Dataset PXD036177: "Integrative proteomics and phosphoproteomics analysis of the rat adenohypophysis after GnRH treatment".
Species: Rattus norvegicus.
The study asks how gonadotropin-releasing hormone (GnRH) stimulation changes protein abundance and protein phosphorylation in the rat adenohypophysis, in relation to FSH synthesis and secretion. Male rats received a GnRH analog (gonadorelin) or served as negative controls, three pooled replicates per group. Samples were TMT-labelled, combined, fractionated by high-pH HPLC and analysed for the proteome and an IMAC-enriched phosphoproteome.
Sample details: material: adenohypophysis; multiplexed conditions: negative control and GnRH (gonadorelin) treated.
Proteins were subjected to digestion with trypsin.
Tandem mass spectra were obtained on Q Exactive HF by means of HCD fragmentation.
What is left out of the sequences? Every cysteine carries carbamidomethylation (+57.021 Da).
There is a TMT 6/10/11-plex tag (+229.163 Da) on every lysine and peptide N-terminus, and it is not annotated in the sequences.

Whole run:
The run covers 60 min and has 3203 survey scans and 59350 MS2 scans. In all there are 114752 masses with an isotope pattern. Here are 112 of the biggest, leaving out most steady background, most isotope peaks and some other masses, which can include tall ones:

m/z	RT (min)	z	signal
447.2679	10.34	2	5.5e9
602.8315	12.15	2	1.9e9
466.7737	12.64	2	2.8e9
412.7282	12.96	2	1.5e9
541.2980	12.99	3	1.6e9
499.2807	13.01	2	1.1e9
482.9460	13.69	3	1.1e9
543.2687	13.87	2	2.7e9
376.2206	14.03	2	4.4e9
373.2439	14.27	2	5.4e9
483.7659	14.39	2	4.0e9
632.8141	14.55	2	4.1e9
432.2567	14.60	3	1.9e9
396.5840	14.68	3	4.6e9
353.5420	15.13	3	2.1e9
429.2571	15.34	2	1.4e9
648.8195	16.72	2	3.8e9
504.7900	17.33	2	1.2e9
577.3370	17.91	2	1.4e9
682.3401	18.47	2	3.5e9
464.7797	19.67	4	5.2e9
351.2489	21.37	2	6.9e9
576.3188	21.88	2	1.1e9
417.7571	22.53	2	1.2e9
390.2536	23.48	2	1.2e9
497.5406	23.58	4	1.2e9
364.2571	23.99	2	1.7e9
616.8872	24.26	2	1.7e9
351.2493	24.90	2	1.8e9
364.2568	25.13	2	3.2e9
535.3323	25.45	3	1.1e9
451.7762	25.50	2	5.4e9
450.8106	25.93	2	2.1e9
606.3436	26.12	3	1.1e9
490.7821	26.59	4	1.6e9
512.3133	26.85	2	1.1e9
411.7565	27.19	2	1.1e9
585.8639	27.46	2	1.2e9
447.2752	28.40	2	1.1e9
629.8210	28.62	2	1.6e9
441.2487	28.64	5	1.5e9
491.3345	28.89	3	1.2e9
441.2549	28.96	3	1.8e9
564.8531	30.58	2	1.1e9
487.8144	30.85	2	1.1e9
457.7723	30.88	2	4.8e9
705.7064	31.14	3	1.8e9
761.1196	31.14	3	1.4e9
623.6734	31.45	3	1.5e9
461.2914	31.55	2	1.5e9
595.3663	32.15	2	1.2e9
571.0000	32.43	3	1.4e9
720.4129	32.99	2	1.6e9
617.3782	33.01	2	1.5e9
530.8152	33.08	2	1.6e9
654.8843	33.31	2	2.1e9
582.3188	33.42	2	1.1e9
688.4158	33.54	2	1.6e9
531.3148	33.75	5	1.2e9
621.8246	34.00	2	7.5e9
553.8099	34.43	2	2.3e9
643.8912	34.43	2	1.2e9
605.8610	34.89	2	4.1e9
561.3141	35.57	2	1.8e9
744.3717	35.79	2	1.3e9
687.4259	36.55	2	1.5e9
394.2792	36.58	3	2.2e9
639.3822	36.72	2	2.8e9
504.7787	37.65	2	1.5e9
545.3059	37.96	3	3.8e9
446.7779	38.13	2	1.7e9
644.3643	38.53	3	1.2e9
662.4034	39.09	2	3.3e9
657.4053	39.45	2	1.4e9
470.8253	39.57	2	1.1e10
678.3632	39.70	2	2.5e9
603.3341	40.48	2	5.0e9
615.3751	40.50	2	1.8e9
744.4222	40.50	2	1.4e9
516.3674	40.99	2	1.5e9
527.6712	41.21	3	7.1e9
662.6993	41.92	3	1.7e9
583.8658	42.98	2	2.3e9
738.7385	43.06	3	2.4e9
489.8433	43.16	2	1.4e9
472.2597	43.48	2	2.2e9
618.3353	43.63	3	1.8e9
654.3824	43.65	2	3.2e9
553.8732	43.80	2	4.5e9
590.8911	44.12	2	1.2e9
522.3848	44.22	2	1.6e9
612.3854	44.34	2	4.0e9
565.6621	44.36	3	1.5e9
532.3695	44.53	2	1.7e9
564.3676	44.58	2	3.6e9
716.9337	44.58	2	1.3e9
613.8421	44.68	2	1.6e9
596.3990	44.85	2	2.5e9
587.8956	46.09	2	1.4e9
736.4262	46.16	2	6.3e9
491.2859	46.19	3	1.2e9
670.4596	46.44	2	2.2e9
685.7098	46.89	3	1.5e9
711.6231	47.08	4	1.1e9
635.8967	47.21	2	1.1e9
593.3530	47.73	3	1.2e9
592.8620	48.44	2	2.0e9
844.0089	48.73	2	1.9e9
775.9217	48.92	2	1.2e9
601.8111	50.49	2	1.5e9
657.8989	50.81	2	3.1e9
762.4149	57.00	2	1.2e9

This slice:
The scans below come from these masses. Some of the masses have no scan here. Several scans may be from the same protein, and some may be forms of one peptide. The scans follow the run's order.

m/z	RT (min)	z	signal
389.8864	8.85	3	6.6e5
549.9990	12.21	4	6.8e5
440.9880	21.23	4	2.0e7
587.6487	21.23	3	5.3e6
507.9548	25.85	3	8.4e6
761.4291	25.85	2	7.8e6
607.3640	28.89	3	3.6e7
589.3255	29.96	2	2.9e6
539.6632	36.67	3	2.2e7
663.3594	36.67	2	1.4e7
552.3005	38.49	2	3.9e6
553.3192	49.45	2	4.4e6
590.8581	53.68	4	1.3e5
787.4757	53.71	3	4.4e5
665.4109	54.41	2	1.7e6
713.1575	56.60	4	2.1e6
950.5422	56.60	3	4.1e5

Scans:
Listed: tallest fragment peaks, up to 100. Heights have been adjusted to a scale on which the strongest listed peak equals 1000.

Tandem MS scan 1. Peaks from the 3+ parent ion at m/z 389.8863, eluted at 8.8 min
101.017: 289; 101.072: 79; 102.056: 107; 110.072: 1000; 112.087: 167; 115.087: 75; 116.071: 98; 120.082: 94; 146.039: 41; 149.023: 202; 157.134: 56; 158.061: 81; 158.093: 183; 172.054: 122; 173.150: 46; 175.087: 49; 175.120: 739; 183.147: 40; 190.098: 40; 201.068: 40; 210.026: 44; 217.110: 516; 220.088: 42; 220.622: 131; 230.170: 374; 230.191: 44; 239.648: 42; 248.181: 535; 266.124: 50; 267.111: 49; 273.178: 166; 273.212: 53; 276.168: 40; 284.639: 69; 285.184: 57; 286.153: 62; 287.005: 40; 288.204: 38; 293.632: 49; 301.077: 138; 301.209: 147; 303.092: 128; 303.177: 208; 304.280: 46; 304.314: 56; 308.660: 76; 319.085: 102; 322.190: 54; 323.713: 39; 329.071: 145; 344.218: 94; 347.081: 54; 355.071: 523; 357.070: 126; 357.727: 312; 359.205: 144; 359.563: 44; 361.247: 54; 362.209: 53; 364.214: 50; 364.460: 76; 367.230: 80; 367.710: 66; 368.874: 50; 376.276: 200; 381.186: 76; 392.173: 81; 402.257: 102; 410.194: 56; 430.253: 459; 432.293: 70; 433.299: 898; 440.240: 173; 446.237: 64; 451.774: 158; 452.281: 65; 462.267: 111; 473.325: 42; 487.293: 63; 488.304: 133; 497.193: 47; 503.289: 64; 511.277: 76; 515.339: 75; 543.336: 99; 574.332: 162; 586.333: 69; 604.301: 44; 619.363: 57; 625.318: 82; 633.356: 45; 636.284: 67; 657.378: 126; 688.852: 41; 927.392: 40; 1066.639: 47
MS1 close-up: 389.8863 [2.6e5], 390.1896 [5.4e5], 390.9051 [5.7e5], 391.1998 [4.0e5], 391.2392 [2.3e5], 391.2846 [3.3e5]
Ions assigned: 101.072 Q immonium, 102.056 E immonium, 110.072 H immonium, 112.087 R-17 immonium, 158.093 y1-17, 175.120 y1, 220.622 y3^2, 230.170 cleaved tag, 273.212 a1, 286.153 y2-17, 301.209 b1, 303.177 y2, 402.257 a2, 430.253 b2, 440.240 y3, 511.277 y4, 515.339 a3, 543.336 b3, 625.318 y5, 657.378 b4
Sequence: AEINAHQR
Est. probability: 99%
Protein: Tectonic-2 (Tctn2, Q3B7D3)

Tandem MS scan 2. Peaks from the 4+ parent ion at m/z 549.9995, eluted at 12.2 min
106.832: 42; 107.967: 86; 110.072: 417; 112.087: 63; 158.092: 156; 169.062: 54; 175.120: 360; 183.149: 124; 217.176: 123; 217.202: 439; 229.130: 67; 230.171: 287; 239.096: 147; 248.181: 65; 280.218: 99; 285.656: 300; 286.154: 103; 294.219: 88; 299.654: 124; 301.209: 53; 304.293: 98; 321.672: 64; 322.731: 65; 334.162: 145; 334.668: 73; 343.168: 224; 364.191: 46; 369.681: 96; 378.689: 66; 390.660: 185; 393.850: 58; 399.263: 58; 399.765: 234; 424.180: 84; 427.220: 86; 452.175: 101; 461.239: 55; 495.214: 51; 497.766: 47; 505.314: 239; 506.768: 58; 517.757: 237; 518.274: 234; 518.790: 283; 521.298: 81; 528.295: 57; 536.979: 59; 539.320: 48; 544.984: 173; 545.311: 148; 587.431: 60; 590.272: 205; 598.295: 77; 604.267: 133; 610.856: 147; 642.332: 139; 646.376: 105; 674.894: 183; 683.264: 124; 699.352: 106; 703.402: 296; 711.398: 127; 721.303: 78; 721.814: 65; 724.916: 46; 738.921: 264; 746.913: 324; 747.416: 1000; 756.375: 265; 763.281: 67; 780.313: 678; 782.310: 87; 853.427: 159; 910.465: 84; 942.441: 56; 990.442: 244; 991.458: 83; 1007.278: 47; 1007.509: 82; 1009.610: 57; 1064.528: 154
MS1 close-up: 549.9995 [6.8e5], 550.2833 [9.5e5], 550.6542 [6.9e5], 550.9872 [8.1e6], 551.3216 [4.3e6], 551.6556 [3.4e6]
Ions assigned: 110.072 H immonium, 112.087 R-17 immonium, 158.092 y1-17, 175.120 y1, 230.171 cleaved tag, 299.654 b3^2, 301.209 b1, 334.162 b4-18^2, 343.168 b4^2, 369.681 b5-18^2, 378.689 b5^2, 390.660 y6^2, 427.220 b6^2, 452.175 int PCGH, 461.239 b2, 598.295 b3, 604.267 b9^2, 683.264 y5, 721.303 y12^2, 756.375 b5, 763.281 y6-17, 780.313 y6, 853.427 b6, 990.442 y8
Sequence: ACHSAPCGHPLPSTCCR
Est. probability: 99%
Protein: Kielin cysteine rich BMP regulator (Kcp, D3ZGP6)

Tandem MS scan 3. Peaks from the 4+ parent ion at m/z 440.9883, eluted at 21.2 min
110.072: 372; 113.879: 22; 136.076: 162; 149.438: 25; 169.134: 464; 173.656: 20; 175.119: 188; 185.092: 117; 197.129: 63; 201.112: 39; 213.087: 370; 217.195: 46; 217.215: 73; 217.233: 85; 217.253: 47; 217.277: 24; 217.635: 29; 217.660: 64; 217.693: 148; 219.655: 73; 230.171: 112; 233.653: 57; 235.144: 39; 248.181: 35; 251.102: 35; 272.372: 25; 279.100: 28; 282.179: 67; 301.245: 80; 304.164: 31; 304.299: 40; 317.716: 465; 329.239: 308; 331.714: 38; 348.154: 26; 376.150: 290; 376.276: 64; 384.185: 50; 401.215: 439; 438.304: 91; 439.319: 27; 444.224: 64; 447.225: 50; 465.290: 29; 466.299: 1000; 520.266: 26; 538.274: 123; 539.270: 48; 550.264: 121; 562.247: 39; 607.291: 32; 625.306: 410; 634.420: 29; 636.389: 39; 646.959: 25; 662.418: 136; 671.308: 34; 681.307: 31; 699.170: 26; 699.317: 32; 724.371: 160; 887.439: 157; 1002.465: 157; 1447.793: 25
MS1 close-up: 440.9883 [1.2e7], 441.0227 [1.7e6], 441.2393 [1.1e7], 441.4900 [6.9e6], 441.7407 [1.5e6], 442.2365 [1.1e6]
Ions assigned: 110.072 H immonium, 136.076 Y immonium, 169.134 int PV-28, 175.119 y1, 185.092 int PD-28, 197.129 int PV, 201.112 y3^2, 213.087 int PD, 230.171 cleaved tag, 233.653 b2^2, 251.102 int DY-28, 279.100 int DY, 282.179 b3^2, 301.245 a1, 304.164 y2, 329.239 b1, 331.714 b4^2, 376.150 int PDY, 384.185 y3-17, 401.215 y3, 438.304 a2, 444.224 y7^2, 466.299 b2, 520.266 y4-18, 538.274 y4, 550.264 y9^2, 607.291 y5-18, 625.306 y5, 662.418 b4, 724.371 y6, 887.439 y7, 1002.465 y8
Sequence: VHPVPDYVSHPER
Est. probability: 99%
Protein: U5 small nuclear ribonucleoprotein TSSC4 (Tssc4, Q5XIB1)

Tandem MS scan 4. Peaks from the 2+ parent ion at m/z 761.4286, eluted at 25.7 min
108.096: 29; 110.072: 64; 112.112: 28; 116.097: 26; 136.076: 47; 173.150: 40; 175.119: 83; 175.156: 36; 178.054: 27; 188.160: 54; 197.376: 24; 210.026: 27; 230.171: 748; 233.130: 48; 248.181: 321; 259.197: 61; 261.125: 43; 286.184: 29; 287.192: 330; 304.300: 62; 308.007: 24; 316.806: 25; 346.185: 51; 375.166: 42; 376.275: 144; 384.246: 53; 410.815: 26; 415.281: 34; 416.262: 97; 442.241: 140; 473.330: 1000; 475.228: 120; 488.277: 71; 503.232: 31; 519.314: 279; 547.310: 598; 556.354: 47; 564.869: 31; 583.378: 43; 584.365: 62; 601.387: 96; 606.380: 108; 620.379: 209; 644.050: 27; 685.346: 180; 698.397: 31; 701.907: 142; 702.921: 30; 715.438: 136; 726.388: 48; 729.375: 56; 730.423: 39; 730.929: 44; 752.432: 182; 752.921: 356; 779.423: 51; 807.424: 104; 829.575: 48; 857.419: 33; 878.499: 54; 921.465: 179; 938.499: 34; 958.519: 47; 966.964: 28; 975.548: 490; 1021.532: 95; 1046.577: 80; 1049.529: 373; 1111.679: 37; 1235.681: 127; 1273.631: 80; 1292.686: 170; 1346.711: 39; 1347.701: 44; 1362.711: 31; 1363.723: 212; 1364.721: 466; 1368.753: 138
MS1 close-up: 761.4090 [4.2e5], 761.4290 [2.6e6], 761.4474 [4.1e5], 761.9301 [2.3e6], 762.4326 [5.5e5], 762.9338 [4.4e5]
Ions assigned: 136.076 Y immonium, 230.171 cleaved tag, 233.130 int PY-28, 259.197 a1, 261.125 int PY, 287.192 b1, 375.166 int PYN, 376.275 y1, 384.246 b2, 473.330 y2, 488.277 y6^2, 519.314 a3, 547.310 b3, 583.378 y3-18, 584.365 y3-17, 601.387 y3, 698.397 y4-17, 715.438 y4, 752.432 prec-18^2, 752.921 prec-17^2, 807.424 b5, 878.499 y5, 921.465 b6, 958.519 y6-17, 975.548 y6, 1021.532 a7, 1049.529 b7, 1235.681 y8
Sequence: GPYPYNQPK
Est. probability: 99%
Protein: RNA helicase aquarius (Aqr, A6HP79)

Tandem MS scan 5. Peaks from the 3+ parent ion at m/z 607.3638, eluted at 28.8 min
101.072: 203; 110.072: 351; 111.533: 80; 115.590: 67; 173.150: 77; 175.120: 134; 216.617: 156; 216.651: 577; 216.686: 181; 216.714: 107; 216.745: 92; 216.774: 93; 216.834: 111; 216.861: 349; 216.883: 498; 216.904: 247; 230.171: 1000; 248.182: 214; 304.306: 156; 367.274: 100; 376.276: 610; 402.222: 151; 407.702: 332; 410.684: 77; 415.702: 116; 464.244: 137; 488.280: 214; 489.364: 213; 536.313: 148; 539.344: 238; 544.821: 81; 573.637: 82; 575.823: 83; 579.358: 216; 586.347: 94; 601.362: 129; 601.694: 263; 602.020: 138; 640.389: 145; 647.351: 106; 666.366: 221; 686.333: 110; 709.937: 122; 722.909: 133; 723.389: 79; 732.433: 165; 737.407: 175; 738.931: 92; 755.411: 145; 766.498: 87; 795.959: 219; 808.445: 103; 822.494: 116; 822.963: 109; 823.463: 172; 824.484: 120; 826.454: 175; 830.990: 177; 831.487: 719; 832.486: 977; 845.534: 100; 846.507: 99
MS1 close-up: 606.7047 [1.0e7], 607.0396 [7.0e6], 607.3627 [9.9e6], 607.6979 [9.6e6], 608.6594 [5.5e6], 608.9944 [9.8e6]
Ions assigned: 230.171 cleaved tag, 376.276 y1, 402.222 b2, 488.280 b5^2, 489.364 y2, 536.313 b6-17^2, 544.821 b6^2, 601.362 prec-18^3, 601.694 prec-17^3, 666.366 b8^2, 709.937 y8^2, 722.909 b9^2, 845.534 y5, 846.507 b4
Sequence: GDKSELNEIK
Est. probability: 99%
Protein: Peptidyl-prolyl cis-trans isomerase G (Ppig, O55035)

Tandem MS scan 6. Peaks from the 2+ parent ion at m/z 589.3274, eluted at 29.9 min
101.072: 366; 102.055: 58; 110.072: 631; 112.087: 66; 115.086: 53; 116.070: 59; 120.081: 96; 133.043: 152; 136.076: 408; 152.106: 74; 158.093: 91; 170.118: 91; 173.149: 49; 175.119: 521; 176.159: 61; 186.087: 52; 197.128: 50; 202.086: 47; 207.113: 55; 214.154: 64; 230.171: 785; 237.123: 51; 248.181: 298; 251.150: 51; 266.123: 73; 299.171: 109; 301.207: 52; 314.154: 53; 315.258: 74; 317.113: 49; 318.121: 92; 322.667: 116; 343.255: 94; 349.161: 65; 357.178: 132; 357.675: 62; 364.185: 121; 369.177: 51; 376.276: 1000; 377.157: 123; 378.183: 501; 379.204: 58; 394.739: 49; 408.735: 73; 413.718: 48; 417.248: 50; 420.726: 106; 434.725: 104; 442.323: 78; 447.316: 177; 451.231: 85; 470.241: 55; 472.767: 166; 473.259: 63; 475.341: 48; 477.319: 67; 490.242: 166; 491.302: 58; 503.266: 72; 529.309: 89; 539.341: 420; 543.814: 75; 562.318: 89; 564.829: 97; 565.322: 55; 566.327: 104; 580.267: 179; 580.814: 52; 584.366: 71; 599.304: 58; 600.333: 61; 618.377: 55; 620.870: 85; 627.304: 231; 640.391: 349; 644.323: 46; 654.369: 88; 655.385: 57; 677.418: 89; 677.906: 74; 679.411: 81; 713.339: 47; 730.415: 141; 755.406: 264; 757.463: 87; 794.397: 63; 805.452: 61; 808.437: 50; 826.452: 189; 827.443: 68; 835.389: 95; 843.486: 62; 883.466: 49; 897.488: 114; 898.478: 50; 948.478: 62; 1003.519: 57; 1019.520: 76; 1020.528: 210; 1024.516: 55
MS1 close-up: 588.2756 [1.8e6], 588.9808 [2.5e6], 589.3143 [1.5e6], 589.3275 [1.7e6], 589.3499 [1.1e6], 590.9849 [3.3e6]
Ions assigned: 101.072 Q immonium, 112.087 R-17 immonium, 133.043 C(cam) immonium, 158.093 y1-17, 175.119 y1, 230.171 cleaved tag, 315.258 a1, 318.121 y2-17, 343.255 b1, 442.323 b2, 580.814 prec-17^2, 730.415 b4, 835.389 y6, 843.486 b5, 1003.519 b6
Sequence: LVCQLCR
Est. probability: 90%
Protein: Tripartite motif-containing protein 46 (Trim46, A0A0G2JXN2)

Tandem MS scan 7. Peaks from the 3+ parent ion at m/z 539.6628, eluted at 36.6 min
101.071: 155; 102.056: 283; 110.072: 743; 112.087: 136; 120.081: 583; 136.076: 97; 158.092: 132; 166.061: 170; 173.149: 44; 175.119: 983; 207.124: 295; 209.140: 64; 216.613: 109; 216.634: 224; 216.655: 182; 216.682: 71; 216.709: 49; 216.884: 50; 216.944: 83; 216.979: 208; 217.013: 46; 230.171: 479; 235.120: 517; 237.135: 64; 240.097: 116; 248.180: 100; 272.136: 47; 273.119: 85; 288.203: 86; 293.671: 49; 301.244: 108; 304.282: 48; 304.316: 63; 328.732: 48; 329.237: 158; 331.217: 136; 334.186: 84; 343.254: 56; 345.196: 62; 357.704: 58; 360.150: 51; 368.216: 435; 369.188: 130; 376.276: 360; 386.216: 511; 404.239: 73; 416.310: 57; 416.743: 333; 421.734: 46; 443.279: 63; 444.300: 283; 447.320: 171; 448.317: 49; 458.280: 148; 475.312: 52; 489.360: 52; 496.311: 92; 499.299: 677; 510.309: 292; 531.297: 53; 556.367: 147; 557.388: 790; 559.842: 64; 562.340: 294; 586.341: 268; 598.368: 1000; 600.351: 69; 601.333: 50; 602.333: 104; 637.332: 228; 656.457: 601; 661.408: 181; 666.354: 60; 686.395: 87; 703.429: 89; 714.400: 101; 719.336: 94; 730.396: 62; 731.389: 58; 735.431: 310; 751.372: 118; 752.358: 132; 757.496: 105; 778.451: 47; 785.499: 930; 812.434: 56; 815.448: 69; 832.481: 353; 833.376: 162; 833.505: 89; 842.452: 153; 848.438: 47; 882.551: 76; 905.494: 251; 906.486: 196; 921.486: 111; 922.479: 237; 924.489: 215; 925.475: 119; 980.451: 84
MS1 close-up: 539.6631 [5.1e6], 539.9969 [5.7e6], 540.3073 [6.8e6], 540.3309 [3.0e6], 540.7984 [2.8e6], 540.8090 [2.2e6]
Ions assigned: 102.056 E immonium, 110.072 H immonium, 112.087 R-17 immonium, 158.092 y1-17, 175.119 y1, 207.124 int PH-28, 209.140 int HV-28, 230.171 cleaved tag, 235.120 int PH, 237.135 int HV, 272.136 y2-17, 331.217 b1, 334.186 int PHV, 368.216 y6^2, 369.188 y3-17, 386.216 y3, 416.310 a2, 416.743 y7^2, 444.300 b2, 499.299 y4, 510.309 b7^2, 557.388 b3, 559.842 b8^2, 598.368 y5, 656.457 b4, 735.431 y6, 785.499 b5, 815.448 y7-17, 832.481 y7, 882.551 b6
Sequence: TLIVEPHVIPNR
Est. probability: 99%
Protein: RNA helicase aquarius (Aqr, A6HP79)
Apparently also in the isolation window: VNLFSDR (2+, m/z 540.31): 556.367 b3, 637.332 y5, 751.372 y6, 905.494 b6

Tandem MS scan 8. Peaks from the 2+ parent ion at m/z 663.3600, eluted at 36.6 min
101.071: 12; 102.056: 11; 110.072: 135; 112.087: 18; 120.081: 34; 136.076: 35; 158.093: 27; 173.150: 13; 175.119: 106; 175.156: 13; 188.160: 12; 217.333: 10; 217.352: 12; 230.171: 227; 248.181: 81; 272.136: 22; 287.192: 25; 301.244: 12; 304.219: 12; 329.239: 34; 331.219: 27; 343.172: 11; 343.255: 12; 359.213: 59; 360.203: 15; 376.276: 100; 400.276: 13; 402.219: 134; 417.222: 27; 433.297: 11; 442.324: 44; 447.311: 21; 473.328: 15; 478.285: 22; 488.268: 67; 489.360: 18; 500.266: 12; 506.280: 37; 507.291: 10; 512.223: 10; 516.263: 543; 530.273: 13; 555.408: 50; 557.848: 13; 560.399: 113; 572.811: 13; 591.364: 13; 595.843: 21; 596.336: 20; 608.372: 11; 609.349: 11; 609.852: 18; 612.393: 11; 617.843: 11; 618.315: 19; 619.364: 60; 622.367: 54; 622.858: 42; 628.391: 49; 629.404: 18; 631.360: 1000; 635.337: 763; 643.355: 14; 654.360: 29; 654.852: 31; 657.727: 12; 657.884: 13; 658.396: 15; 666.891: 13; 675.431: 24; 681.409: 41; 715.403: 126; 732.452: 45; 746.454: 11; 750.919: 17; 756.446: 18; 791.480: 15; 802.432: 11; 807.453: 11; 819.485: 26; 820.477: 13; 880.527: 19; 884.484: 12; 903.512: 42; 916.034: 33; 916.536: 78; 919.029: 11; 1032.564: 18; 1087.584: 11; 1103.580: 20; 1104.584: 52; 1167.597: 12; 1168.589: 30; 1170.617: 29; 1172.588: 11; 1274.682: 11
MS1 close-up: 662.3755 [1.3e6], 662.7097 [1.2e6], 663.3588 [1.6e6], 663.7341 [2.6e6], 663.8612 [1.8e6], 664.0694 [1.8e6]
Ions assigned: 102.056 E immonium, 112.087 R-17 immonium, 120.081 F immonium, 158.093 y1-17, 175.119 y1, 230.171 cleaved tag, 272.136 y2-17, 331.219 a1, 343.172 y3-17, 359.213 b1, 360.203 y3, 478.285 a2, 488.268 b2-18, 506.280 b2, 530.273 y5-64, 591.364 a3, 619.364 b3, 631.360 prec-64^2, 643.355 y6-64, 654.360 prec-18^2, 654.852 prec-17^2, 732.452 b4, 802.432 y7-18, 819.485 b5, 903.512 y8-64
Sequence: EFLLSM(ox)ANR
Est. probability: 90%
Protein: Peptidyl-prolyl cis-trans isomerase G (Ppig, O55035)

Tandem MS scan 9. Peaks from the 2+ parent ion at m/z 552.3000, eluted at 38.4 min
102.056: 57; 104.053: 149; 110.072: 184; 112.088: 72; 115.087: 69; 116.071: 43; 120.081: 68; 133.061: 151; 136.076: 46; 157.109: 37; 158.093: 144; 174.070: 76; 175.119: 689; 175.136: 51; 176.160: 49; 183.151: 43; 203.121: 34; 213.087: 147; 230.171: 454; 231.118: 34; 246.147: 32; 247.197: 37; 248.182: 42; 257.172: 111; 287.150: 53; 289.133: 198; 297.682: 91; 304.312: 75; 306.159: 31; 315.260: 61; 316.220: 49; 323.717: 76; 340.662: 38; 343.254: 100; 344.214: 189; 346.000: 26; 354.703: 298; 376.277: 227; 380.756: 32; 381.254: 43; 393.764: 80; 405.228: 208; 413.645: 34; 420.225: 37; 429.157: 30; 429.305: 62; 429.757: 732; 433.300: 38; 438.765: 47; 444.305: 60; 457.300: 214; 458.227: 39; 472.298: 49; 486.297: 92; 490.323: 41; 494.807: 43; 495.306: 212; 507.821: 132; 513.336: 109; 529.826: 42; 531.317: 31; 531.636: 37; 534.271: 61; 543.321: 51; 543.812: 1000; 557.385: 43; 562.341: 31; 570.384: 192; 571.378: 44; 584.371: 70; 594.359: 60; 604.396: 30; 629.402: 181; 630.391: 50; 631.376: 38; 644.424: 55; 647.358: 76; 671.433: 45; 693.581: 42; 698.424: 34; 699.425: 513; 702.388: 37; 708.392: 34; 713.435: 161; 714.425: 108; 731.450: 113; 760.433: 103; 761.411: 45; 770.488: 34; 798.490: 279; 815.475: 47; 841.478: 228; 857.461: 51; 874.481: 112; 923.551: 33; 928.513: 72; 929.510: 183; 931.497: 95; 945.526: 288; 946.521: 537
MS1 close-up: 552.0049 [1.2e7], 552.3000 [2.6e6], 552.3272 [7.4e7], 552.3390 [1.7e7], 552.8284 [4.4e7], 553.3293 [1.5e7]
Ions assigned: no ion series assigned
Sequence: none found

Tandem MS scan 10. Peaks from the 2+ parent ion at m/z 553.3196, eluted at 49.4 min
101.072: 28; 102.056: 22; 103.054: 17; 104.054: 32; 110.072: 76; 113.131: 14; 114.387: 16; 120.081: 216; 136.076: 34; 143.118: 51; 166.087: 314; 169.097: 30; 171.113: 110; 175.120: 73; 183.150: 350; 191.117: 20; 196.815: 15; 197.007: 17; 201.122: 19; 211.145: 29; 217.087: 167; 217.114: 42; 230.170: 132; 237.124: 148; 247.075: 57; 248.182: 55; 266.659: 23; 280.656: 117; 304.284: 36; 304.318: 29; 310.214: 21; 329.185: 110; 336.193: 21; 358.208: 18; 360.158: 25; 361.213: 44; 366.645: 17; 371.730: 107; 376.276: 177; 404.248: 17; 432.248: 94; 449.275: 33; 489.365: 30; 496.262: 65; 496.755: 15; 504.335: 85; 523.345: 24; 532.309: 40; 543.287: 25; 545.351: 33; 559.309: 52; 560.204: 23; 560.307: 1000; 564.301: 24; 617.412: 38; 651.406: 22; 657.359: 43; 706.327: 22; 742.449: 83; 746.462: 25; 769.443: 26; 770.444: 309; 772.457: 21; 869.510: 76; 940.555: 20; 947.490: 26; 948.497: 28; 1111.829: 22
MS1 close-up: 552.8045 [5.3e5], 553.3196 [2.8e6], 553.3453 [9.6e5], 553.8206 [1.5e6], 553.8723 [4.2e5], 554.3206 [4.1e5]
Ions assigned: 101.072 Q immonium, 104.054 M immonium, 120.081 F immonium, 143.118 int VA-28, 166.087 y1, 171.113 int VA, 183.150 int PI-28, 211.145 int PI, 230.170 cleaved tag, 237.124 y2, 310.214 int PIV, 336.193 y3, 361.213 b1, 432.248 b2, 449.275 y4, 532.309 a3, 543.287 b3-17, 560.307 b3, 657.359 b4, 742.449 a5, 770.444 b5, 869.510 b6, 940.555 b7
Sequence: MAQPIVAF
Est. probability: 99%
Protein: RNA helicase aquarius (Aqr, A6HP79)

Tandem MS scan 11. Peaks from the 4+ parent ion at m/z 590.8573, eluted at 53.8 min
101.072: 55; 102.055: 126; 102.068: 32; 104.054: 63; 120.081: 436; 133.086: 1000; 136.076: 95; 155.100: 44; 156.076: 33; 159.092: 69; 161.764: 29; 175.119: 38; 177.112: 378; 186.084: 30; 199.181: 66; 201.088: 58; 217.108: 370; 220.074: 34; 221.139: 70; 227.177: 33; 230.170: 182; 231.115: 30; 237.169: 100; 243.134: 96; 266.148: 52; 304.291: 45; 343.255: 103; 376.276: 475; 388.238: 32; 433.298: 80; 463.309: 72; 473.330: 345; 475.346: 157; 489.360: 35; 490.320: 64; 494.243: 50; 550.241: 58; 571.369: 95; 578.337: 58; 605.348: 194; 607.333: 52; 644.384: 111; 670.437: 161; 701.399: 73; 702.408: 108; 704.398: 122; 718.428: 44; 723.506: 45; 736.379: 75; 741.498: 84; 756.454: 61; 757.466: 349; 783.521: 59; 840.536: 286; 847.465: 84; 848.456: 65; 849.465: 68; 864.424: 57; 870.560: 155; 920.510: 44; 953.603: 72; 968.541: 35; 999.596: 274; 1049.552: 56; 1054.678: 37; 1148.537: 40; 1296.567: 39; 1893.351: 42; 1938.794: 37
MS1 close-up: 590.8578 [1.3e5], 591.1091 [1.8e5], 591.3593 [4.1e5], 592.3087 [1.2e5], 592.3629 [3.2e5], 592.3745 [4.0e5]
Ions assigned: 101.072 Q immonium, 102.055 E immonium, 104.054 M immonium, 230.170 cleaved tag, 237.169 y2^2, 266.148 int PPA, 343.255 b1, 376.276 y1, 473.330 y2, 494.243 int PPAPM, 571.369 b3, 607.333 int PPAPML, 670.437 b4, 704.398 y11^2, 783.521 b5, 840.536 b6
Sequence: IVEVLGIPPAPMLEQAPK
Est. probability: 99%
Protein: dual-specificity kinase (Dyrk1b, A0A8I5ZP97)

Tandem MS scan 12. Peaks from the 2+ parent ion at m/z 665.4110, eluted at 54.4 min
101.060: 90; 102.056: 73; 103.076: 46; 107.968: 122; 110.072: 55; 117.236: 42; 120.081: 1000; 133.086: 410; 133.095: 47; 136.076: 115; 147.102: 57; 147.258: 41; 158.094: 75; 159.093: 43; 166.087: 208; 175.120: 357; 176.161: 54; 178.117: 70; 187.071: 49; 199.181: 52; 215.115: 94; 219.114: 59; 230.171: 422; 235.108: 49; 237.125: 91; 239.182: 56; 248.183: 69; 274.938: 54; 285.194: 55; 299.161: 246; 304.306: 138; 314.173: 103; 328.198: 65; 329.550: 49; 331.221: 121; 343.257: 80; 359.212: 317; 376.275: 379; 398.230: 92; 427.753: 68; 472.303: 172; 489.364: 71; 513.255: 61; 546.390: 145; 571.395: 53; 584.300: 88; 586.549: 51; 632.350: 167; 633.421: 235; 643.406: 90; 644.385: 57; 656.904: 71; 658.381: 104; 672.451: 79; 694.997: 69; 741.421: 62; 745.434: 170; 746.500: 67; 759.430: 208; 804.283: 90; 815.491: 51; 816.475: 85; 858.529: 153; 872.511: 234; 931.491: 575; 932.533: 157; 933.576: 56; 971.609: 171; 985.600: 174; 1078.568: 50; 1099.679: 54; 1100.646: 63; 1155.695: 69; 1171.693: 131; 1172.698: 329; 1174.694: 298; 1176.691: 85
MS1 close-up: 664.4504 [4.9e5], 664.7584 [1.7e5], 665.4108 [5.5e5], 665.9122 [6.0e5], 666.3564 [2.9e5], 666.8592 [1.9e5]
Ions assigned: 102.056 E immonium, 158.094 y1-17, 159.093 W immonium, 175.120 y1, 215.115 y2-17, 230.171 cleaved tag, 328.198 y3-17, 331.221 a1, 359.212 b1, 472.303 b2, 571.395 y5, 656.904 prec-17^2, 658.381 b3, 672.451 y6, 741.421 b4-18, 759.430 b4, 858.529 y7, 872.511 b5, 971.609 y8, 985.600 b6, 1155.695 b8
Sequence: ELWTILLGR
Est. probability: 99%
Protein: Nucleoporin NUP188 (Nup188, F1LRC6)

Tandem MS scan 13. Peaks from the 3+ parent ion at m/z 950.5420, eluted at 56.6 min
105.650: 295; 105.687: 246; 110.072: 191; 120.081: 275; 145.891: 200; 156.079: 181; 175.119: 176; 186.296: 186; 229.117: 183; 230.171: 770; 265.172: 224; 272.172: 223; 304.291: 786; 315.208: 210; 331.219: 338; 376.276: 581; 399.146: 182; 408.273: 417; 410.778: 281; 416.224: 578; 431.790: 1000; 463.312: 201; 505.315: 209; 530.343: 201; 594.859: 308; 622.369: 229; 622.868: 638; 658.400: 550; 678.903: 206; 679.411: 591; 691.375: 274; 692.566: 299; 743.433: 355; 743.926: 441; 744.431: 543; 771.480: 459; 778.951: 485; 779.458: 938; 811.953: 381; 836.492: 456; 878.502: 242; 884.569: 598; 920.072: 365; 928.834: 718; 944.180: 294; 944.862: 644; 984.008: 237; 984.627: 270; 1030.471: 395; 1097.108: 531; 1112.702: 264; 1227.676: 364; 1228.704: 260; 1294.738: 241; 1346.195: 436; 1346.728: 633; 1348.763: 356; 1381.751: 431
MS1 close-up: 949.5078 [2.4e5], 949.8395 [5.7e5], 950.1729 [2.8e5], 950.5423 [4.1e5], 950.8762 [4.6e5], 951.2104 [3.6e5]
Ions assigned: 230.171 cleaved tag, 331.219 b1, 376.276 y1, 431.790 y3^2, 505.315 y2, 658.400 b4, 691.375 y8^2, 771.480 b5, 811.953 y10^2, 884.569 b6, 944.862 prec-17^3, 1294.738 y7, 1381.751 y8
Sequence: TVLDLIVEDLQSTSEDKEK
Est. probability: 99%
Protein: Vir like m6A methyltransferase associated (Virma, D3ZKC9)

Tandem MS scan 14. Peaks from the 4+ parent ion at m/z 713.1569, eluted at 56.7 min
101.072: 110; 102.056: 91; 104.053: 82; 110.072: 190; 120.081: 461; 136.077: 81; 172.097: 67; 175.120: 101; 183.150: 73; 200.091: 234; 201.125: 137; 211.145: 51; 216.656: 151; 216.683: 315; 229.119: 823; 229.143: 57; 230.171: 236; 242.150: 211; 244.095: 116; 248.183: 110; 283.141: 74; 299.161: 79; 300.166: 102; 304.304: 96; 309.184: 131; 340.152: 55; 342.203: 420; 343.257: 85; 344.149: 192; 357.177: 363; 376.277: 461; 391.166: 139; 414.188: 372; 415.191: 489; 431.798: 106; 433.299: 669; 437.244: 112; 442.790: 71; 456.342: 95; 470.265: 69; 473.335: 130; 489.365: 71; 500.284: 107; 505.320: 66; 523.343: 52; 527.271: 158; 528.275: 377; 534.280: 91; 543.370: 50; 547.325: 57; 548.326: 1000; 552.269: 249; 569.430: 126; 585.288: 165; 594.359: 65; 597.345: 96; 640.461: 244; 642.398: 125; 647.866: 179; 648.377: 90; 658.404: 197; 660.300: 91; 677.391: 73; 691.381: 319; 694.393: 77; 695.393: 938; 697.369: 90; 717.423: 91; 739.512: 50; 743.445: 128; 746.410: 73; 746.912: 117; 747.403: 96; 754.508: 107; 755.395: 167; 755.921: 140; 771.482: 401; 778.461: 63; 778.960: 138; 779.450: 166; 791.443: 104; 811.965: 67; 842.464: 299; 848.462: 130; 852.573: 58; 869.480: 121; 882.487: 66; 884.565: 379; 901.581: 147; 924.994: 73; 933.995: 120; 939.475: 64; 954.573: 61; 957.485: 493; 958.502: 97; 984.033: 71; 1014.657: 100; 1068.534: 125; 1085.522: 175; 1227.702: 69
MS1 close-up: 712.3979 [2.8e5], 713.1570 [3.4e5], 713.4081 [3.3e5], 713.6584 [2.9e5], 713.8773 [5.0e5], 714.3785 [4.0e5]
Same neutral mass as scan 13, at another charge and at about the same time. The peaks in common include that scan's b4, b5, b6, y1, y2, y3^2, y8^2 and y10^2.
Ions assigned: 101.072 Q immonium, 102.056 E immonium, 230.171 cleaved tag, 376.277 y1, 431.798 y3^2, 505.320 y2, 543.370 b3, 597.345 y6^2, 647.866 y7^2, 658.404 b4, 691.381 y8^2, 746.410 y9-18^2, 746.912 y9-17^2, 771.482 b5, 811.965 y10^2, 869.480 y11^2, 884.565 b6, 924.994 y12-18^2, 933.995 y12^2, 1227.702 b9
Sequence: TVLDLIVEDLQSTSEDKEK
Est. probability: 99%
Protein: Vir like m6A methyltransferase associated (Virma, D3ZKC9)

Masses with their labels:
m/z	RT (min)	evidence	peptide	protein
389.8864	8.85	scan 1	AEINAHQR	Tctn2
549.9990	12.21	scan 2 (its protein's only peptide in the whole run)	ACHSAPCGHPLPSTCCR	Kcp (rests on one peptide)
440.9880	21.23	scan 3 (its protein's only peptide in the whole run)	VHPVPDYVSHPER	Tssc4 (rests on one peptide)
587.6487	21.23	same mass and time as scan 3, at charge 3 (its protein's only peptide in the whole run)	VHPVPDYVSHPER	Tssc4 (rests on one peptide)
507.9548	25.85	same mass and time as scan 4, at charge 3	GPYPYNQPK	Aqr
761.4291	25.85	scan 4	GPYPYNQPK	Aqr
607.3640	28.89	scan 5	GDKSELNEIK	Ppig
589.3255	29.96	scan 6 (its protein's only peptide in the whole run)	LVCQLCR	Trim46 (rests on one peptide)
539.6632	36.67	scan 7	TLIVEPHVIPNR	Aqr
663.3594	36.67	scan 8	EFLLSM(ox)ANR	Ppig
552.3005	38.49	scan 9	unassigned	-
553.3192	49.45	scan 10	MAQPIVAF	Aqr
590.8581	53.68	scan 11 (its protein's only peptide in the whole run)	IVEVLGIPPAPMLEQAPK	Dyrk1b (rests on one peptide)
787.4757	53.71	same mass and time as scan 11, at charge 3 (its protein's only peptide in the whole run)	IVEVLGIPPAPMLEQAPK	Dyrk1b (rests on one peptide)
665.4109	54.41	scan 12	ELWTILLGR	Nup188
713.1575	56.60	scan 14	TVLDLIVEDLQSTSEDKEK	Virma
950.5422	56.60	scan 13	TVLDLIVEDLQSTSEDKEK	Virma

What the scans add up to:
- Scans 4, 7 and 10: 3 peptides of RNA helicase aquarius (Aqr, A6HP79). These scans cover residues 510-517 and 776-796 of its 1484 residues.
- Scans 5 and 8: 2 peptides of Peptidyl-prolyl cis-trans isomerase G (Ppig, O55035). These scans cover residues 107-115 and 381-390 of its 752 residues.